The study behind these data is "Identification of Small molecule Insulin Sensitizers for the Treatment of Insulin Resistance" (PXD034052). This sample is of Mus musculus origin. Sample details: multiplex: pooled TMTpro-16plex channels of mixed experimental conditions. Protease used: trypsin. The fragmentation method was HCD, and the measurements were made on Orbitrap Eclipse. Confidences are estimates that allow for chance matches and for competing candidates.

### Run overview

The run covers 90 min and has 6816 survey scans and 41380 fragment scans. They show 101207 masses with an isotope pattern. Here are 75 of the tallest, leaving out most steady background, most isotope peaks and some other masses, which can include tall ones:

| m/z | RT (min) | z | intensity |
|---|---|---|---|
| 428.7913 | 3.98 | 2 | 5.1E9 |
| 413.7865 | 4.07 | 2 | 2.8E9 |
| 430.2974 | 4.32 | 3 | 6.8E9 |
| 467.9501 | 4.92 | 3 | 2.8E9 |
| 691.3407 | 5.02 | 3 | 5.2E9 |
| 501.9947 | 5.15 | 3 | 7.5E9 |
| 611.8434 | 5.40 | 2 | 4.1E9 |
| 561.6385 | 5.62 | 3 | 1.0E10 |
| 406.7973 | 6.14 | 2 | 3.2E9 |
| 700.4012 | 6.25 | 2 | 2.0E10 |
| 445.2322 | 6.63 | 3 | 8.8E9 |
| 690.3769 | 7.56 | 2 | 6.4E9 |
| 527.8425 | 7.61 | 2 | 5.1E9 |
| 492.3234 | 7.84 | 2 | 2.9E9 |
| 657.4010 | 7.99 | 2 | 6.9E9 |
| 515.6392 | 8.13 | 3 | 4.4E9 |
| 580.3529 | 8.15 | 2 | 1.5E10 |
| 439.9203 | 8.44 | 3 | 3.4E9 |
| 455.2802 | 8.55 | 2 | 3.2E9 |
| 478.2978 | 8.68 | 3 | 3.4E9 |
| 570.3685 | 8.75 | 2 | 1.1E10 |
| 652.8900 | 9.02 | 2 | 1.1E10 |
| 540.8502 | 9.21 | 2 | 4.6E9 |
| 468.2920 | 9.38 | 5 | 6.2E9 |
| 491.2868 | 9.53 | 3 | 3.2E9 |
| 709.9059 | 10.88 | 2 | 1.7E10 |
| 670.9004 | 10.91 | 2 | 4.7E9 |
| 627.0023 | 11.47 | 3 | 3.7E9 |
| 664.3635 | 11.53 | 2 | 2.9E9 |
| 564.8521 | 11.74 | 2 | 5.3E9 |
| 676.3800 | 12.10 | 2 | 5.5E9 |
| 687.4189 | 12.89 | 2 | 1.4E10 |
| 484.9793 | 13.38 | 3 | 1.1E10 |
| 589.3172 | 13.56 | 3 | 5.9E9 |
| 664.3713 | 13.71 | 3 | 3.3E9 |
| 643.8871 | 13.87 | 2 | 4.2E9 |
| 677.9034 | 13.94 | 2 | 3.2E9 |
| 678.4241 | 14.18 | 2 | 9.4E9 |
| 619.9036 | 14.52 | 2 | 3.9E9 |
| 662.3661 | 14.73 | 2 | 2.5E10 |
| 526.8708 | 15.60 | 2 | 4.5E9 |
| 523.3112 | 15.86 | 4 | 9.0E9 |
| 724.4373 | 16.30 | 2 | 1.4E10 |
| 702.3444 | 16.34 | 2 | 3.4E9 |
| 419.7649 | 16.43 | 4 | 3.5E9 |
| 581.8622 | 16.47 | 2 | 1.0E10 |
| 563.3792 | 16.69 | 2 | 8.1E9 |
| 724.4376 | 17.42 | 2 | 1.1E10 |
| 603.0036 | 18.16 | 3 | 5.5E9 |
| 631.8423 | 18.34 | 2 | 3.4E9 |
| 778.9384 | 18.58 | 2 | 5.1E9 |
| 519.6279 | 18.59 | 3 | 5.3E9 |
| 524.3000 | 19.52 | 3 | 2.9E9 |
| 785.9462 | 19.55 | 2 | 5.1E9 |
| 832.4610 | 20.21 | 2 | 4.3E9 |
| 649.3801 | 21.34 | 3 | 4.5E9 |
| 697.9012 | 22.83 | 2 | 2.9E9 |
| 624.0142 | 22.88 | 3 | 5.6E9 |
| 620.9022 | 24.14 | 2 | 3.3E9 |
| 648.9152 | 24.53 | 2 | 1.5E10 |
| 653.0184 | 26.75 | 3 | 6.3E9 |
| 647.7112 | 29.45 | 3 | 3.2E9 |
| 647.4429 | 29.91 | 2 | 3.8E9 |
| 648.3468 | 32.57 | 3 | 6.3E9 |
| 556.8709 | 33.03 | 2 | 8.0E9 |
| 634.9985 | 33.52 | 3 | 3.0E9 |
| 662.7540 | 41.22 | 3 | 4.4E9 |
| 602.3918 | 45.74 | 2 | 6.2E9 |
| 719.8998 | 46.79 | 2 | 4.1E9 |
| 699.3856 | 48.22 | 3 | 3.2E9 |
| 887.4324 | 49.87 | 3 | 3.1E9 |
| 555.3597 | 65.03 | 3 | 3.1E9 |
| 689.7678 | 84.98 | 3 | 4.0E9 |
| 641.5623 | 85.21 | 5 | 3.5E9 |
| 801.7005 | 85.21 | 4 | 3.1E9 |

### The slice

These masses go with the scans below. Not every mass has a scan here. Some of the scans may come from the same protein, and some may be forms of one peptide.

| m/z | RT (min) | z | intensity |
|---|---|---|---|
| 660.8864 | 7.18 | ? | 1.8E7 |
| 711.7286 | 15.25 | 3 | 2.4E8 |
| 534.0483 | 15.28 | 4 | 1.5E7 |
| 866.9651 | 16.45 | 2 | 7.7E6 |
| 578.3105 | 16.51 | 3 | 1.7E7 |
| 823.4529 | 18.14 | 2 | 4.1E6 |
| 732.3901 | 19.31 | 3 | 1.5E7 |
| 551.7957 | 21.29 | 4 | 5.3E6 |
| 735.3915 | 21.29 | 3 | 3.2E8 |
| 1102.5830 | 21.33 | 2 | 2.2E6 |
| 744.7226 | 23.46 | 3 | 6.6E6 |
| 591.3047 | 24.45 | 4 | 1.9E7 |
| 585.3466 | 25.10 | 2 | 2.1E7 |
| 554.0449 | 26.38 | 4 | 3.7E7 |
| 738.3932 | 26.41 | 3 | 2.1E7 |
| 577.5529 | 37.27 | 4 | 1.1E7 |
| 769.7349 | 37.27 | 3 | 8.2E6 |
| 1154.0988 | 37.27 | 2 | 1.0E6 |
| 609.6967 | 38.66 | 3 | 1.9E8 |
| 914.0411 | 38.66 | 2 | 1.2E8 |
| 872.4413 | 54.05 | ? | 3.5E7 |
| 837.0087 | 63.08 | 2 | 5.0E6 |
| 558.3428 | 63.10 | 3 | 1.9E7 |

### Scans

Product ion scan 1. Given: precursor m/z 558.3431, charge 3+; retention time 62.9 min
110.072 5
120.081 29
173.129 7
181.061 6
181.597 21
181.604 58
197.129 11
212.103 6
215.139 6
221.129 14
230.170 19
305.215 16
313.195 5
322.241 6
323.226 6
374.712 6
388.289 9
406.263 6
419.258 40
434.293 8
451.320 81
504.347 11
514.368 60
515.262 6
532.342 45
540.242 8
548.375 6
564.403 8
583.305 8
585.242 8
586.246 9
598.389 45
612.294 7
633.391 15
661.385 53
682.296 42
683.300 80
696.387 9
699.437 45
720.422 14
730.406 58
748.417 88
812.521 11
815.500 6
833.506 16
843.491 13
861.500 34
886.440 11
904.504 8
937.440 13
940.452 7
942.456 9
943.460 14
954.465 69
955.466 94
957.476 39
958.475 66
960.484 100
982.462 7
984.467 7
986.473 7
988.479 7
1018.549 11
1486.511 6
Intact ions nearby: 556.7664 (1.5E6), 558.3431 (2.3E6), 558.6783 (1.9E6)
Ion assignments:
451.320  y1
598.389  y2
699.437  y3
812.521  y4
419.258  b1
532.342  b2
661.385  b3
748.417  b4
861.500  b5
434.293  y1-NH3
730.406  b4-H2O
843.491  b5-H2O
504.347  a2
633.391  a3
720.422  a4
833.506  a5
120.081  immonium F
305.215  intact tag
Best hit: (tmtpro)-NLESLITFK(tmtpro) [very strong]

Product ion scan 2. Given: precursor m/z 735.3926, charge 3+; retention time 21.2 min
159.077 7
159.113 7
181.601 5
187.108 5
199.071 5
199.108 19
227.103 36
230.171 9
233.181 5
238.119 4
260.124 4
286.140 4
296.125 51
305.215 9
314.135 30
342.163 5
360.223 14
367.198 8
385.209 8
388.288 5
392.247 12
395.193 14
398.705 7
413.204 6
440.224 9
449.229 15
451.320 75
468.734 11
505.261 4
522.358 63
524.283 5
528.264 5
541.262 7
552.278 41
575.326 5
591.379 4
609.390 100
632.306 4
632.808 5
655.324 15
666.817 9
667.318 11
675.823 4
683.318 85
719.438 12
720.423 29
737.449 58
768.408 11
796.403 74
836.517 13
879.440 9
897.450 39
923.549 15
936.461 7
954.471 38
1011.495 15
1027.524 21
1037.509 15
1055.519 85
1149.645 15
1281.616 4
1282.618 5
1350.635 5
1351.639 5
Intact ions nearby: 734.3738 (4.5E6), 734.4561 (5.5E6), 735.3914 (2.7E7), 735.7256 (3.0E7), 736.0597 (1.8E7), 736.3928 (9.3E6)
Ion assignments:
451.320  y1
522.358  y2
609.390  y3
737.449  y4
836.517  y5
923.549  y6
1149.645  y8
575.326  y8^2+
392.247  b1
552.278  b2
683.318  b3
796.403  b4
897.450  b5
954.471  b6
1055.519  b7
1281.616  b9
591.379  y3-H2O
719.438  y4-H2O
720.423  y4-NH3
360.223  y4-H2O^2+
879.440  b5-H2O
936.461  b6-H2O
1037.509  b7-H2O
1350.635  b10-H2O
524.283  a2
655.324  a3
768.408  a4
1027.524  a7
159.077  TG internal
159.113  SV-CO internal
187.108  SV internal
199.108  TP internal
227.103  PE internal
260.124  TGT internal
296.125  PES-H2O internal
314.135  PES internal
413.204  PESV internal
541.262  PESVQ internal
305.215  intact tag
1282.618  b9 iso1
1351.639  b10-H2O iso1
Best hit: (tmtpro)-SC(cam)MLTGTPESVQSAK(tmtpro) [very strong]

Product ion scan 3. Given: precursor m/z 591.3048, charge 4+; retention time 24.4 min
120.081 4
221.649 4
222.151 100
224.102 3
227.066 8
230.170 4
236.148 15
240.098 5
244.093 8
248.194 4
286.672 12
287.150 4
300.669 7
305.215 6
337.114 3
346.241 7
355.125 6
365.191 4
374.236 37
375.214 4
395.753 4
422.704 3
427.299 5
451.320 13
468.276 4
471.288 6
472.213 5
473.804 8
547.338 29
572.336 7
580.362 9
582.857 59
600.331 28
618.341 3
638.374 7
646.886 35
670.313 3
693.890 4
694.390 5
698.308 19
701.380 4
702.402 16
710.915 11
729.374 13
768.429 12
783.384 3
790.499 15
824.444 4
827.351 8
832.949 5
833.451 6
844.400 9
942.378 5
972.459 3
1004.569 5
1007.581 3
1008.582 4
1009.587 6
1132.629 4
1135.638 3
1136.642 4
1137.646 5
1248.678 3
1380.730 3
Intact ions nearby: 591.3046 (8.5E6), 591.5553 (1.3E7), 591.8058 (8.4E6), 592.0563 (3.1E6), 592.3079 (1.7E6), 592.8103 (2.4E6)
Ion assignments:
451.320  y1
580.362  y2
790.499  y4
395.753  y4^2+
473.804  y5^2+
547.338  y6^2+
582.857  y7^2+
646.886  y8^2+
710.915  y9^2+
768.429  y10^2+
832.949  y11^2+
472.213  b1
698.308  b3
827.351  b4
942.378  b5
638.374  y8-NH3^2+
702.402  y9-NH3^2+
824.444  y11-NH3^2+
471.288  b2-H3PO4
600.331  b3-H3PO4
729.374  b4-H3PO4
844.400  b5-H3PO4
972.459  b6-H3PO4
670.313  a3
244.093  DQ internal
375.214  AFR internal
120.081  immonium F
305.215  intact tag
833.451  y11^2+ iso1
Best hit: (tmtpro)-S(ph)PEEDQQAFRPLEK(tmtpro) [very strong]

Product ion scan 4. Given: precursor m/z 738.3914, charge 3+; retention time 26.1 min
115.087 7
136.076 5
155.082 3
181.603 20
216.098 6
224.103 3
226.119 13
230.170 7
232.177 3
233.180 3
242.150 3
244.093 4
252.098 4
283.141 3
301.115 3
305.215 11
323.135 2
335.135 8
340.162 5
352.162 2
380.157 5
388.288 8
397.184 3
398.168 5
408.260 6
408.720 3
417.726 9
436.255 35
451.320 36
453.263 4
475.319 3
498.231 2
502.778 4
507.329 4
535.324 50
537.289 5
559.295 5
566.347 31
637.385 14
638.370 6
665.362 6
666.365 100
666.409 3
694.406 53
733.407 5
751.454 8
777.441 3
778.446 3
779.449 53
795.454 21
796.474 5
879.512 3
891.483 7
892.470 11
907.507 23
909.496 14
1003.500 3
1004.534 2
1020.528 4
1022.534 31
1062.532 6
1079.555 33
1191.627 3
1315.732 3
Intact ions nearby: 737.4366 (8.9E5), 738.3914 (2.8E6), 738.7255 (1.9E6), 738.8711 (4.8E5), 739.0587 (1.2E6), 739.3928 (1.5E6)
Ion assignments:
451.320  y1
566.347  y2
637.385  y3
694.406  y4
795.454  y5
909.496  y6
1191.627  y9
436.255  b1
535.324  b2
666.365  b3
779.449  b4
907.507  b5
1022.534  b6
1079.555  b7
777.441  y5-H2O
891.483  y6-H2O
892.470  y6-NH3
1020.528  y7-NH3
559.295  y8-NH3^2+
1062.532  b7-NH3
408.260  a1
507.329  a2
638.370  a3
751.454  a4
879.512  a5
155.082  GP internal
216.098  NT internal
226.119  PQ internal
242.150  IQ internal
244.093  QD internal
283.141  GPQ internal
301.115  QDG internal
340.162  PQN internal
397.184  GPQN internal
398.168  QDGP internal
498.231  PQNTG internal
305.215  intact tag
Best hit: (tmtpro)-MVMIQDGPQNTGADK(tmtpro) [very strong]

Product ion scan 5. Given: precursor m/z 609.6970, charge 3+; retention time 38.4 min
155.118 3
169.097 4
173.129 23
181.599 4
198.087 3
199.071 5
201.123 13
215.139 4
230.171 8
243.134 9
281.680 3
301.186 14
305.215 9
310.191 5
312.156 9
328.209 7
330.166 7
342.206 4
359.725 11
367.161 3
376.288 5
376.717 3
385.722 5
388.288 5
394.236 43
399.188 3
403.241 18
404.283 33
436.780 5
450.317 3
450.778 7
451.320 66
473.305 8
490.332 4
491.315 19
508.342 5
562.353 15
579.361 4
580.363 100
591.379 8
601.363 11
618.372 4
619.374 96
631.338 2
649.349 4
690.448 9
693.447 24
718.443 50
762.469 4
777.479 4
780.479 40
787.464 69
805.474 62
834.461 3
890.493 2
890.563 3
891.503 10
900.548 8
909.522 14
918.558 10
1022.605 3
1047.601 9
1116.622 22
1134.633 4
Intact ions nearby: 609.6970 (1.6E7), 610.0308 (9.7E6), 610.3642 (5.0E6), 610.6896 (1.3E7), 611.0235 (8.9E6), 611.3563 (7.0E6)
Ion assignments:
451.320  y1
580.363  y2
693.447  y3
780.479  y4
909.522  y5
1022.605  y6
404.283  b1
491.315  b2
619.374  b3
718.443  b4
805.474  b5
918.558  b6
1047.601  b7
1134.633  b8
562.353  y2-H2O
281.680  y2-H2O^2+
762.469  y4-H2O
891.503  y5-H2O
473.305  b2-H2O
601.363  b3-H2O
787.464  b5-H2O
900.548  b6-H2O
1116.622  b8-H2O
376.288  a1
591.379  a3
690.448  a4
777.479  a5
890.563  a6
173.129  SL-CO internal
201.123  SL internal
215.139  LE-CO internal
243.134  LE internal
312.156  SLE-H2O internal
330.166  SLE internal
305.215  intact tag
Best hit: (tmtpro)-VSQVSLESLEK(tmtpro) [very strong]

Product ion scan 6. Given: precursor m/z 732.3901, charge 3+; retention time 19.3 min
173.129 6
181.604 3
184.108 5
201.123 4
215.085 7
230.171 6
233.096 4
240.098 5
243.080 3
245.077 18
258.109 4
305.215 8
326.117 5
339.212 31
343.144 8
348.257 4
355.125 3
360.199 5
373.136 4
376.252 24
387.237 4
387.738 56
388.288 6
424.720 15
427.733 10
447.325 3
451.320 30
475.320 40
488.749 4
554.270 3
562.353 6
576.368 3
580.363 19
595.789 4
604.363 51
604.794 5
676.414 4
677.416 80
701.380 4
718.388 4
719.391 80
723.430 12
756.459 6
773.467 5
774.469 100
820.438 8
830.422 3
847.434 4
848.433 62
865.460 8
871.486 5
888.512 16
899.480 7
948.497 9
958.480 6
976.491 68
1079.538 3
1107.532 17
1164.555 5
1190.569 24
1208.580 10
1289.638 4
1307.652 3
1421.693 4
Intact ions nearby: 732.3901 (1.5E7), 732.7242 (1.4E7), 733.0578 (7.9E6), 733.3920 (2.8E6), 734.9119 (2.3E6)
Ion assignments:
451.320  y1
580.363  y2
677.416  y3
339.212  y3^2+
774.469  y4
387.738  y4^2+
888.512  y5
376.252  b1
475.320  b2
604.363  b3
719.391  b4
848.433  b5
976.491  b6
1107.532  b7
1208.580  b8
1307.652  b9
1421.693  b10
562.353  y2-H2O
756.459  y4-H2O
871.486  y5-NH3
701.380  b4-H2O
830.422  b5-H2O
958.480  b6-H2O
1190.569  b8-H2O
1289.638  b9-H2O
348.257  a1
447.325  a2
576.368  a3
820.438  a5
948.497  a6
1079.538  a7
173.129  TV-CO internal
201.123  TV internal
215.085  MT-H2O internal
233.096  MT internal
240.098  EQ-H2O internal
245.077  ED internal
258.109  EQ internal
355.125  DEQ-H2O internal
373.136  DEQ internal
305.215  intact tag
Best hit: (tmtpro)-AVEDEQMTVNPPEK(tmtpro) [very strong]

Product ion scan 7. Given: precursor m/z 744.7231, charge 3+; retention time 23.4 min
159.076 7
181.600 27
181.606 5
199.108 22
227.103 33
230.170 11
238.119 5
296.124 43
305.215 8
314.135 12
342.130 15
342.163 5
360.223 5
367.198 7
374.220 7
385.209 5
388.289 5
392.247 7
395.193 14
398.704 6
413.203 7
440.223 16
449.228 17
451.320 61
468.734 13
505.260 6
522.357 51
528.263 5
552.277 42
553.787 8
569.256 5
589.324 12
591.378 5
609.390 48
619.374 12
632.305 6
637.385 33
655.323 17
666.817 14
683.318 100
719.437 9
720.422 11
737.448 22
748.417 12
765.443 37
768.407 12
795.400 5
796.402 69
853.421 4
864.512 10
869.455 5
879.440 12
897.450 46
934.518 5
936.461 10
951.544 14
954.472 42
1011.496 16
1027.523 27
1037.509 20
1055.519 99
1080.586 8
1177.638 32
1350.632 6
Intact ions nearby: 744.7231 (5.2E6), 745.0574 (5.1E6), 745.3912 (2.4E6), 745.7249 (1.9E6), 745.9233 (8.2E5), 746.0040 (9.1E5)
Ion assignments:
451.320  y1
522.357  y2
637.385  y3
765.443  y4
864.512  y5
951.544  y6
1080.586  y7
1177.638  y8
589.324  y8^2+
392.247  b1
552.277  b2
683.318  b3
796.402  b4
897.450  b5
954.472  b6
1055.519  b7
619.374  y3-H2O
748.417  y4-NH3
374.220  y4-H2O^2+
934.518  y6-NH3
879.440  b5-H2O
936.461  b6-H2O
1037.509  b7-H2O
1350.632  b10-H2O
655.323  a3
768.407  a4
869.455  a5
1027.523  a7
159.076  TG internal
199.108  TP internal
227.103  PE internal
296.124  PES-H2O internal
314.135  PES internal
413.203  PESV internal
305.215  intact tag
Best hit: (tmtpro)-SC(cam)MLTGTPESVQS(fo)AK(tmtpro) [weak]; else (tmtpro)-SC(cam)MLTGTPES(fo)VQSAK(tmtpro) [very weak]
The doubt is over which residue is modified.

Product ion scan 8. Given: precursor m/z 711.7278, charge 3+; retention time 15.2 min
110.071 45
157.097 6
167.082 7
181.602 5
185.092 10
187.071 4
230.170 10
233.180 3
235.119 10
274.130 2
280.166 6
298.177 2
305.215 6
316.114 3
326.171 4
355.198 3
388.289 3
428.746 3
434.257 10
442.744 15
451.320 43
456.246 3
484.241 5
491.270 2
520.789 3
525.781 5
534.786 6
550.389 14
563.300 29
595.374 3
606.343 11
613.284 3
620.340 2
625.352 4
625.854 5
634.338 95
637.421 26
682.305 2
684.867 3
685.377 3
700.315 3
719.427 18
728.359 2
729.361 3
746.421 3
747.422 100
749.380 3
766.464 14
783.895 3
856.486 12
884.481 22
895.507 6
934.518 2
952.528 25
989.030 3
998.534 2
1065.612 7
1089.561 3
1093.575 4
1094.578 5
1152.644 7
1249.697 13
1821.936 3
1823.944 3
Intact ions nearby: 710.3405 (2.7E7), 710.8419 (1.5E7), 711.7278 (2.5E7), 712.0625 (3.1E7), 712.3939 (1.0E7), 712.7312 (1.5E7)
Ion assignments:
451.320  y1
550.389  y2
637.421  y3
766.464  y4
895.507  y5
952.528  y6
1065.612  y7
1152.644  y8
1249.697  y9
625.352  y9^2+
434.257  b1
563.300  b2
634.338  b3
747.422  b4
884.481  b5
442.744  b5^2+
491.270  b6^2+
534.786  b7^2+
934.518  y6-H2O
525.781  b7-H2O^2+
606.343  a3
719.427  a4
856.486  a5
157.097  PS-CO internal
167.082  PS-H2O internal
185.092  PS internal
187.071  GE internal
235.119  HP internal
280.166  PSL-H2O internal
298.177  PSL internal
316.114  GEE internal
355.198  PSLG internal
484.241  PSLGE internal
613.284  PSLGEE internal
110.071  immonium H
305.215  intact tag
625.854  y9^2+ iso1
Best hit: (tmtpro)-EEAIHPSLGEESVK(tmtpro) [very strong]

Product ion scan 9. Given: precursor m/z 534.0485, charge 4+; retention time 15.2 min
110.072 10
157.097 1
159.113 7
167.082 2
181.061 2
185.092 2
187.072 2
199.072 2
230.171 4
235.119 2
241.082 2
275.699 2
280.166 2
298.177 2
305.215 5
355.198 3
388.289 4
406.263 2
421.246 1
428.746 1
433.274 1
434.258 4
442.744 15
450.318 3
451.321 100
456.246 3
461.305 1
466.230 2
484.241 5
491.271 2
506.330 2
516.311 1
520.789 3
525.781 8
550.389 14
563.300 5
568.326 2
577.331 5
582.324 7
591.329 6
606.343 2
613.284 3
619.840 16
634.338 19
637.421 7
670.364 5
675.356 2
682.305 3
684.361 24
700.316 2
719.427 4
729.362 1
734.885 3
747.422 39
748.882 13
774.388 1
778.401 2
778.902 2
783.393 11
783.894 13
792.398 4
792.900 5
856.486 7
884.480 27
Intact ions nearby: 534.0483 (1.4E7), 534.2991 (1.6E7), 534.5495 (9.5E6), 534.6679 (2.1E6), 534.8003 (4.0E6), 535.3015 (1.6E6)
The same neutral mass as scan 8, in a different charge state and at about the same time. The peaks in common include scan 8's b3, b4, b5, b5^2+, b6^2+, y1, y2 and y3.
Ion assignments:
451.321  y1
550.389  y2
275.699  y2^2+
637.421  y3
434.258  b1
563.300  b2
634.338  b3
747.422  b4
884.480  b5
442.744  b5^2+
491.271  b6^2+
591.329  b8^2+
619.840  b9^2+
684.361  b10^2+
748.882  b11^2+
792.398  b12^2+
525.781  b7-H2O^2+
582.324  b8-H2O^2+
675.356  b10-H2O^2+
783.393  b12-H2O^2+
406.263  a1
606.343  a3
719.427  a4
856.486  a5
157.097  PS-CO internal
167.082  PS-H2O internal
185.092  PS internal
187.072  GE internal
235.119  HP internal
280.166  PSL-H2O internal
298.177  PSL internal
355.198  PSLG internal
484.241  PSLGE internal
613.284  PSLGEE internal
110.072  immonium H
305.215  intact tag
783.894  b12-H2O^2+ iso1
792.900  b12^2+ iso1
Best hit: (tmtpro)-EEAIHPSLGEESVK(tmtpro) [very strong]

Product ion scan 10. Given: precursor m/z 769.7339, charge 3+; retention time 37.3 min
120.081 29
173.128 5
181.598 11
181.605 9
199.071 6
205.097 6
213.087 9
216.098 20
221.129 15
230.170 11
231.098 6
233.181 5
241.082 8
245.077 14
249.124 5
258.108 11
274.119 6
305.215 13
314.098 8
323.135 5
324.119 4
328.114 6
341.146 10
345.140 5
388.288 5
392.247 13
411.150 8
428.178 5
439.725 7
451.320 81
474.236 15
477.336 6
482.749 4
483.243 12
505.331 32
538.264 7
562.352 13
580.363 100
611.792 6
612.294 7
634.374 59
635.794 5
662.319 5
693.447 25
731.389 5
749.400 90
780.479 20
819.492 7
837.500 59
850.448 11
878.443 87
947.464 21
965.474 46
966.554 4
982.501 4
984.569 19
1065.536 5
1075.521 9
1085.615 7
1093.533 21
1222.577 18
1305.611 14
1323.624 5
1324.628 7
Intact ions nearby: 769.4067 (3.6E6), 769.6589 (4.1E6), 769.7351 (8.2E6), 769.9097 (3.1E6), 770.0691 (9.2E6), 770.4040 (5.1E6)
Ion assignments:
451.320  y1
580.363  y2
693.447  y3
780.479  y4
837.500  y5
984.569  y6
1085.615  y7
392.247  b1
505.331  b2
634.374  b3
749.400  b4
878.443  b5
965.474  b6
1093.533  b7
1222.577  b8
1323.624  b9
562.352  y2-H2O
819.492  y5-H2O
966.554  y6-H2O
731.389  b4-H2O
947.464  b6-H2O
1075.521  b7-H2O
1305.611  b9-H2O
477.336  a2
850.448  a5
1065.536  a7
205.097  FG internal
213.087  ET-H2O internal
216.098  SQ internal
221.129  TF-CO internal
231.098  ET internal
245.077  ED internal
249.124  TF internal
258.108  QE internal
345.140  ESQ internal
120.081  immonium F
305.215  intact tag
1324.628  b9 iso1
Best hit: (tmtpro)-SLEDESQETFGSLEK(tmtpro) [very strong]

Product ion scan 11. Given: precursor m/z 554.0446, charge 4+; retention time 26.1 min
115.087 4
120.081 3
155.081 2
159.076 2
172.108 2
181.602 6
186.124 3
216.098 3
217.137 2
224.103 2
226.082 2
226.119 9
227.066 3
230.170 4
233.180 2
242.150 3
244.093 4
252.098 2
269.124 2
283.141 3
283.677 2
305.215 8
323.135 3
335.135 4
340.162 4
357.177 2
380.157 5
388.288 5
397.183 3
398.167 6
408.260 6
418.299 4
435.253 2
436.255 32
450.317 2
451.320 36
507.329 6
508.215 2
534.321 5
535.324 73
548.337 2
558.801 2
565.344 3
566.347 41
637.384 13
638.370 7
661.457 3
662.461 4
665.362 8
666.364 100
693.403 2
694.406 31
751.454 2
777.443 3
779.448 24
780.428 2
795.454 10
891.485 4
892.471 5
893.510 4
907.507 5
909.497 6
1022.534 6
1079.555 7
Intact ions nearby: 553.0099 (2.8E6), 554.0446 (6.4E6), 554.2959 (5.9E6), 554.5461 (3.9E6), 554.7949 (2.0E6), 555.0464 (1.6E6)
Same neutral mass as scan 4, at another charge and at about the same time. The peaks in common include that scan's b6, b7, y1, y2, y3, y4, y5 and y6.
Ion assignments:
451.320  y1
566.347  y2
283.677  y2^2+
637.384  y3
694.406  y4
795.454  y5
909.497  y6
436.255  b1
535.324  b2
666.364  b3
779.448  b4
907.507  b5
1022.534  b6
1079.555  b7
548.337  y2-H2O
777.443  y5-H2O
891.485  y6-H2O
892.471  y6-NH3
558.801  y8-H2O^2+
408.260  a1
507.329  a2
638.370  a3
751.454  a4
155.081  GP internal
159.076  TG internal
216.098  NT internal
226.119  PQ internal
242.150  IQ internal
244.093  QD internal
283.141  GPQ internal
340.162  PQN internal
357.177  IQD internal
397.183  GPQN internal
398.167  QDGP internal
305.215  intact tag
Best hit: (tmtpro)-MVMIQDGPQNTGADK(tmtpro) [very strong]

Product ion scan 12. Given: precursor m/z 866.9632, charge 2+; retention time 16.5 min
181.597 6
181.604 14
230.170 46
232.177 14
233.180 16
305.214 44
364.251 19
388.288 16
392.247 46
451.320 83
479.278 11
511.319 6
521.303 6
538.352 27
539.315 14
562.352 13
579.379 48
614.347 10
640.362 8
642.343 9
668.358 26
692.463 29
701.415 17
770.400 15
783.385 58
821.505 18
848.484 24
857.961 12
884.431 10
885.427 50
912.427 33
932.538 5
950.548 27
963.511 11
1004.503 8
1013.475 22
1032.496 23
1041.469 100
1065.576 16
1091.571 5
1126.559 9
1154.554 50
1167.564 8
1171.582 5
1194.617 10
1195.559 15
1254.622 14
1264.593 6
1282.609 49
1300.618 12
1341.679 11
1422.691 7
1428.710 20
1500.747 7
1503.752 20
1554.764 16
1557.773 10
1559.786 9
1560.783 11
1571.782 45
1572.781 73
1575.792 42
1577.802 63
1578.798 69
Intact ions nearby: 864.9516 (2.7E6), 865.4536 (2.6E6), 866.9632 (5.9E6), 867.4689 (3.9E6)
Ion assignments:
451.320  y1
579.379  y2
692.463  y3
821.505  y4
950.548  y5
1065.576  y6
1194.617  y7
1341.679  y8
392.247  b1
539.315  b2
668.358  b3
783.385  b4
912.427  b5
1041.469  b6
1154.554  b7
1282.609  b8
562.352  y2-NH3
932.538  y5-H2O
521.303  b2-H2O
1264.593  b8-H2O
364.251  a1
511.319  a2
640.362  a3
884.431  a5
1013.475  a6
1126.559  a7
1254.622  a8
857.961  prec-H2O^2+
305.214  intact tag
Best hit: (tmtpro)-SFEDEEIQK(tmtpro) [strong]

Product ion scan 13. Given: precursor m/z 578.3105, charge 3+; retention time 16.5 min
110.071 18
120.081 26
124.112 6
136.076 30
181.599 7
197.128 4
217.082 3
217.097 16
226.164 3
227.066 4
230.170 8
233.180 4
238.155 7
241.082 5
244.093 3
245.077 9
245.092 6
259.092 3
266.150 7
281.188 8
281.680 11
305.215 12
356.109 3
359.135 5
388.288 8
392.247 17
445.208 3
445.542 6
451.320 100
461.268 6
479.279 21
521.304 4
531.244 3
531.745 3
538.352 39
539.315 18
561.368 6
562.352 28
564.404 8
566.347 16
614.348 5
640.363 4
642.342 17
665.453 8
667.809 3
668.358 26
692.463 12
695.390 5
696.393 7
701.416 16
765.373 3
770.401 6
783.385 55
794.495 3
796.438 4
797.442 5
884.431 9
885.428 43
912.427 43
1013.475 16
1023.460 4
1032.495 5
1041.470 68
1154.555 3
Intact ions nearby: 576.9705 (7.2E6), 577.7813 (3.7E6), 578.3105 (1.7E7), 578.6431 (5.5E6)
Same neutral mass as scan 12, at another charge and at about the same time. Recurring here: that scan's b2, b3, b4, b5, b6, b7, y1 and y3.
Ion assignments:
451.320  y1
226.164  y1^2+
692.463  y3
392.247  b1
539.315  b2
668.358  b3
783.385  b4
912.427  b5
1041.470  b6
1154.555  b7
561.368  y2-H2O
562.352  y2-NH3
281.680  y2-NH3^2+
521.304  b2-H2O
765.373  b4-H2O
1023.460  b6-H2O
640.363  a3
884.431  a5
1013.475  a6
217.082  ED-CO internal
227.066  ED-H2O internal
241.082  EE-H2O internal
245.077  ED internal
259.092  EE internal
120.081  immonium F
305.215  intact tag
Best hit: (tmtpro)-SFEDEEIQK(tmtpro) [strong]

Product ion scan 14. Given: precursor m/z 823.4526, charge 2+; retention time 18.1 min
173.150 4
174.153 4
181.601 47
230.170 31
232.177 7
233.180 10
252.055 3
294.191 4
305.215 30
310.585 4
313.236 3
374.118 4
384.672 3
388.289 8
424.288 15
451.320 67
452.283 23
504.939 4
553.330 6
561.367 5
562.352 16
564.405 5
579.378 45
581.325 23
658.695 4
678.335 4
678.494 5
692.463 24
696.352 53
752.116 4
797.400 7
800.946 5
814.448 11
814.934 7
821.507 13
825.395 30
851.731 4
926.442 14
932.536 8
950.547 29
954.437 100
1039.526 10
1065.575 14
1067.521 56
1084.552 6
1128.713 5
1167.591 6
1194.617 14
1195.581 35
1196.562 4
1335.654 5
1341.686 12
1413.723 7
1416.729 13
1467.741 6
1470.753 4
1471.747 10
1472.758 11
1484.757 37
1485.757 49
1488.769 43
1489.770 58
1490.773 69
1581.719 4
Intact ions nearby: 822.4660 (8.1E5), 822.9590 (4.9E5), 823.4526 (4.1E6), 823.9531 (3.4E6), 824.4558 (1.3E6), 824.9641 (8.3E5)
Against scan 13, the neutral mass is about 87.02 Da lighter. The peaks in common include that scan's y1 and y3. Shifted by that mass: scan 13's b3 to 581.325 (b2 here), b4 to 696.352 (b3 here), b5 to 825.395 (b4 here), b6 to 954.437 (b5 here), b7 to 1067.521 (b6 here).
Ion assignments:
451.320  y1
579.378  y2
692.463  y3
821.507  y4
950.547  y5
1065.575  y6
1194.617  y7
452.283  b1
581.325  b2
696.352  b3
825.395  b4
954.437  b5
1067.521  b6
1195.581  b7
561.367  y2-H2O
562.352  y2-NH3
932.536  y5-H2O
424.288  a1
553.330  a2
797.400  a4
926.442  a5
1039.526  a6
1167.591  a7
814.448  prec-H2O^2+
814.934  prec-NH3^2+
374.118  EDE internal
305.215  intact tag
Best hit: (tmtpro)-FEDEEIQK(tmtpro) [very strong]

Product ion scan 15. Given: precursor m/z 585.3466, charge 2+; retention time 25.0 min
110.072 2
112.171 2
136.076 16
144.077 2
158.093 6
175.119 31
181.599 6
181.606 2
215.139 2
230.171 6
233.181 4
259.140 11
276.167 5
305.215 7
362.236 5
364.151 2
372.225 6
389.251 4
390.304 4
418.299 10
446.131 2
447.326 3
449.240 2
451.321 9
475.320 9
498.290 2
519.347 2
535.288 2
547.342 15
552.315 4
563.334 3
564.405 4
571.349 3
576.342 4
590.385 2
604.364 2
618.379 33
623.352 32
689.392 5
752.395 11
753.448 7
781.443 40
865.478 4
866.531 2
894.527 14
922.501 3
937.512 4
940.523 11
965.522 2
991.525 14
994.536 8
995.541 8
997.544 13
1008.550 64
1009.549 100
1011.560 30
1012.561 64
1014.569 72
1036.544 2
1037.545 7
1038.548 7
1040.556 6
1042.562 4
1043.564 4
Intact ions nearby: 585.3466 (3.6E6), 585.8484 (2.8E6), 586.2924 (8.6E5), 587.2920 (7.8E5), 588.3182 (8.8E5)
Ion assignments:
175.119  y1
276.167  y2
389.251  y3
552.315  y4
623.352  y5
752.395  y6
418.299  b1
547.342  b2
618.379  b3
781.443  b4
894.527  b5
158.093  y1-NH3
259.140  y2-NH3
372.225  y3-NH3
535.288  y4-NH3
390.304  a1
519.347  a2
590.385  a3
753.448  a4
866.531  a5
576.342  prec-H2O^2+
364.151  EAY internal
449.240  AYLT internal
136.076  immonium Y
305.215  intact tag
Best hit: (tmtpro)-LEAYLTR [very strong]

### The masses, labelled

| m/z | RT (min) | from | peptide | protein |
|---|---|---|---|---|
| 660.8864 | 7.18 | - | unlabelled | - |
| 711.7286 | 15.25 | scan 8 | (tmtpro)-EEAIHPSLGEESVK(tmtpro) | Nes |
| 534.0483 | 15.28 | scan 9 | (tmtpro)-EEAIHPSLGEESVK(tmtpro) | Nes |
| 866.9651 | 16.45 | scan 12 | (tmtpro)-SFEDEEIQK(tmtpro) | Akap8 |
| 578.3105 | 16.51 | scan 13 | (tmtpro)-SFEDEEIQK(tmtpro) | Akap8 |
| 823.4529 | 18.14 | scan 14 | (tmtpro)-FEDEEIQK(tmtpro) | Akap8 |
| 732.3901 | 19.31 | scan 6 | (tmtpro)-AVEDEQMTVNPPEK(tmtpro) | Nes |
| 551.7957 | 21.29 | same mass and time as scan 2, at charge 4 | (tmtpro)-SC(cam)MLTGTPESVQSAK(tmtpro) | Fubp1 |
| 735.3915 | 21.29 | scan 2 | (tmtpro)-SC(cam)MLTGTPESVQSAK(tmtpro) | Fubp1 |
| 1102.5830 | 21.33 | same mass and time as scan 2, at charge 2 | (tmtpro)-SC(cam)MLTGTPESVQSAK(tmtpro) | Fubp1 |
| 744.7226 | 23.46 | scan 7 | (tmtpro)-SC(cam)MLTGTPESVQS(fo)AK(tmtpro) (only a guess) | Fubp1, if the peptide is right |
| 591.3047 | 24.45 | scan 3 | (tmtpro)-S(ph)PEEDQQAFRPLEK(tmtpro) | Nes |
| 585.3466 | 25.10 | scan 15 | (tmtpro)-LEAYLTR | Nes |
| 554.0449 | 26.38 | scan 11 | (tmtpro)-MVMIQDGPQNTGADK(tmtpro) | Fubp1 |
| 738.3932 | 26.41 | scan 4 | (tmtpro)-MVMIQDGPQNTGADK(tmtpro) | Fubp1 |
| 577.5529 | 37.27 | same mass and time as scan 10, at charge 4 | (tmtpro)-SLEDESQETFGSLEK(tmtpro) | Nes |
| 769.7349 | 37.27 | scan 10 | (tmtpro)-SLEDESQETFGSLEK(tmtpro) | Nes |
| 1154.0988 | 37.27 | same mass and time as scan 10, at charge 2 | (tmtpro)-SLEDESQETFGSLEK(tmtpro) | Nes |
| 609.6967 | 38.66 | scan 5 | (tmtpro)-VSQVSLESLEK(tmtpro) | Nes |
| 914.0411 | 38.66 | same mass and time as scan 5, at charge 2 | (tmtpro)-VSQVSLESLEK(tmtpro) | Nes |
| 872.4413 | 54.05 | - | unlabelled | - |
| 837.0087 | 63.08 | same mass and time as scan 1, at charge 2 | (tmtpro)-NLESLITFK(tmtpro) | Nes |
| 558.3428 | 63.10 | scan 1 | (tmtpro)-NLESLITFK(tmtpro) | Nes |

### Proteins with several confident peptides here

- Scans 1, 3, 5, 6, 8, 9, 10 and 15: 7 peptides of Nestin (Nes, Q6P5H2). These scans cover residues 19-25, 649-657, 688-701, 879-889, 1010-1024, 1053-1066 and 1374-1387 of its 1864 residues.
- Scans 2, 4 and 11: 2 peptides of Far upstream element-binding protein 1 (Fubp1, Q91WJ8). These scans cover residues 143-157 and 215-229 of its 651 residues. Scan 7 may belong here too.
- Scans 12, 13 and 14: 2 peptides of A-kinase anchor protein 8 (Akap8, Q9DBR0). These scans cover residues 396-404 of its 687 residues.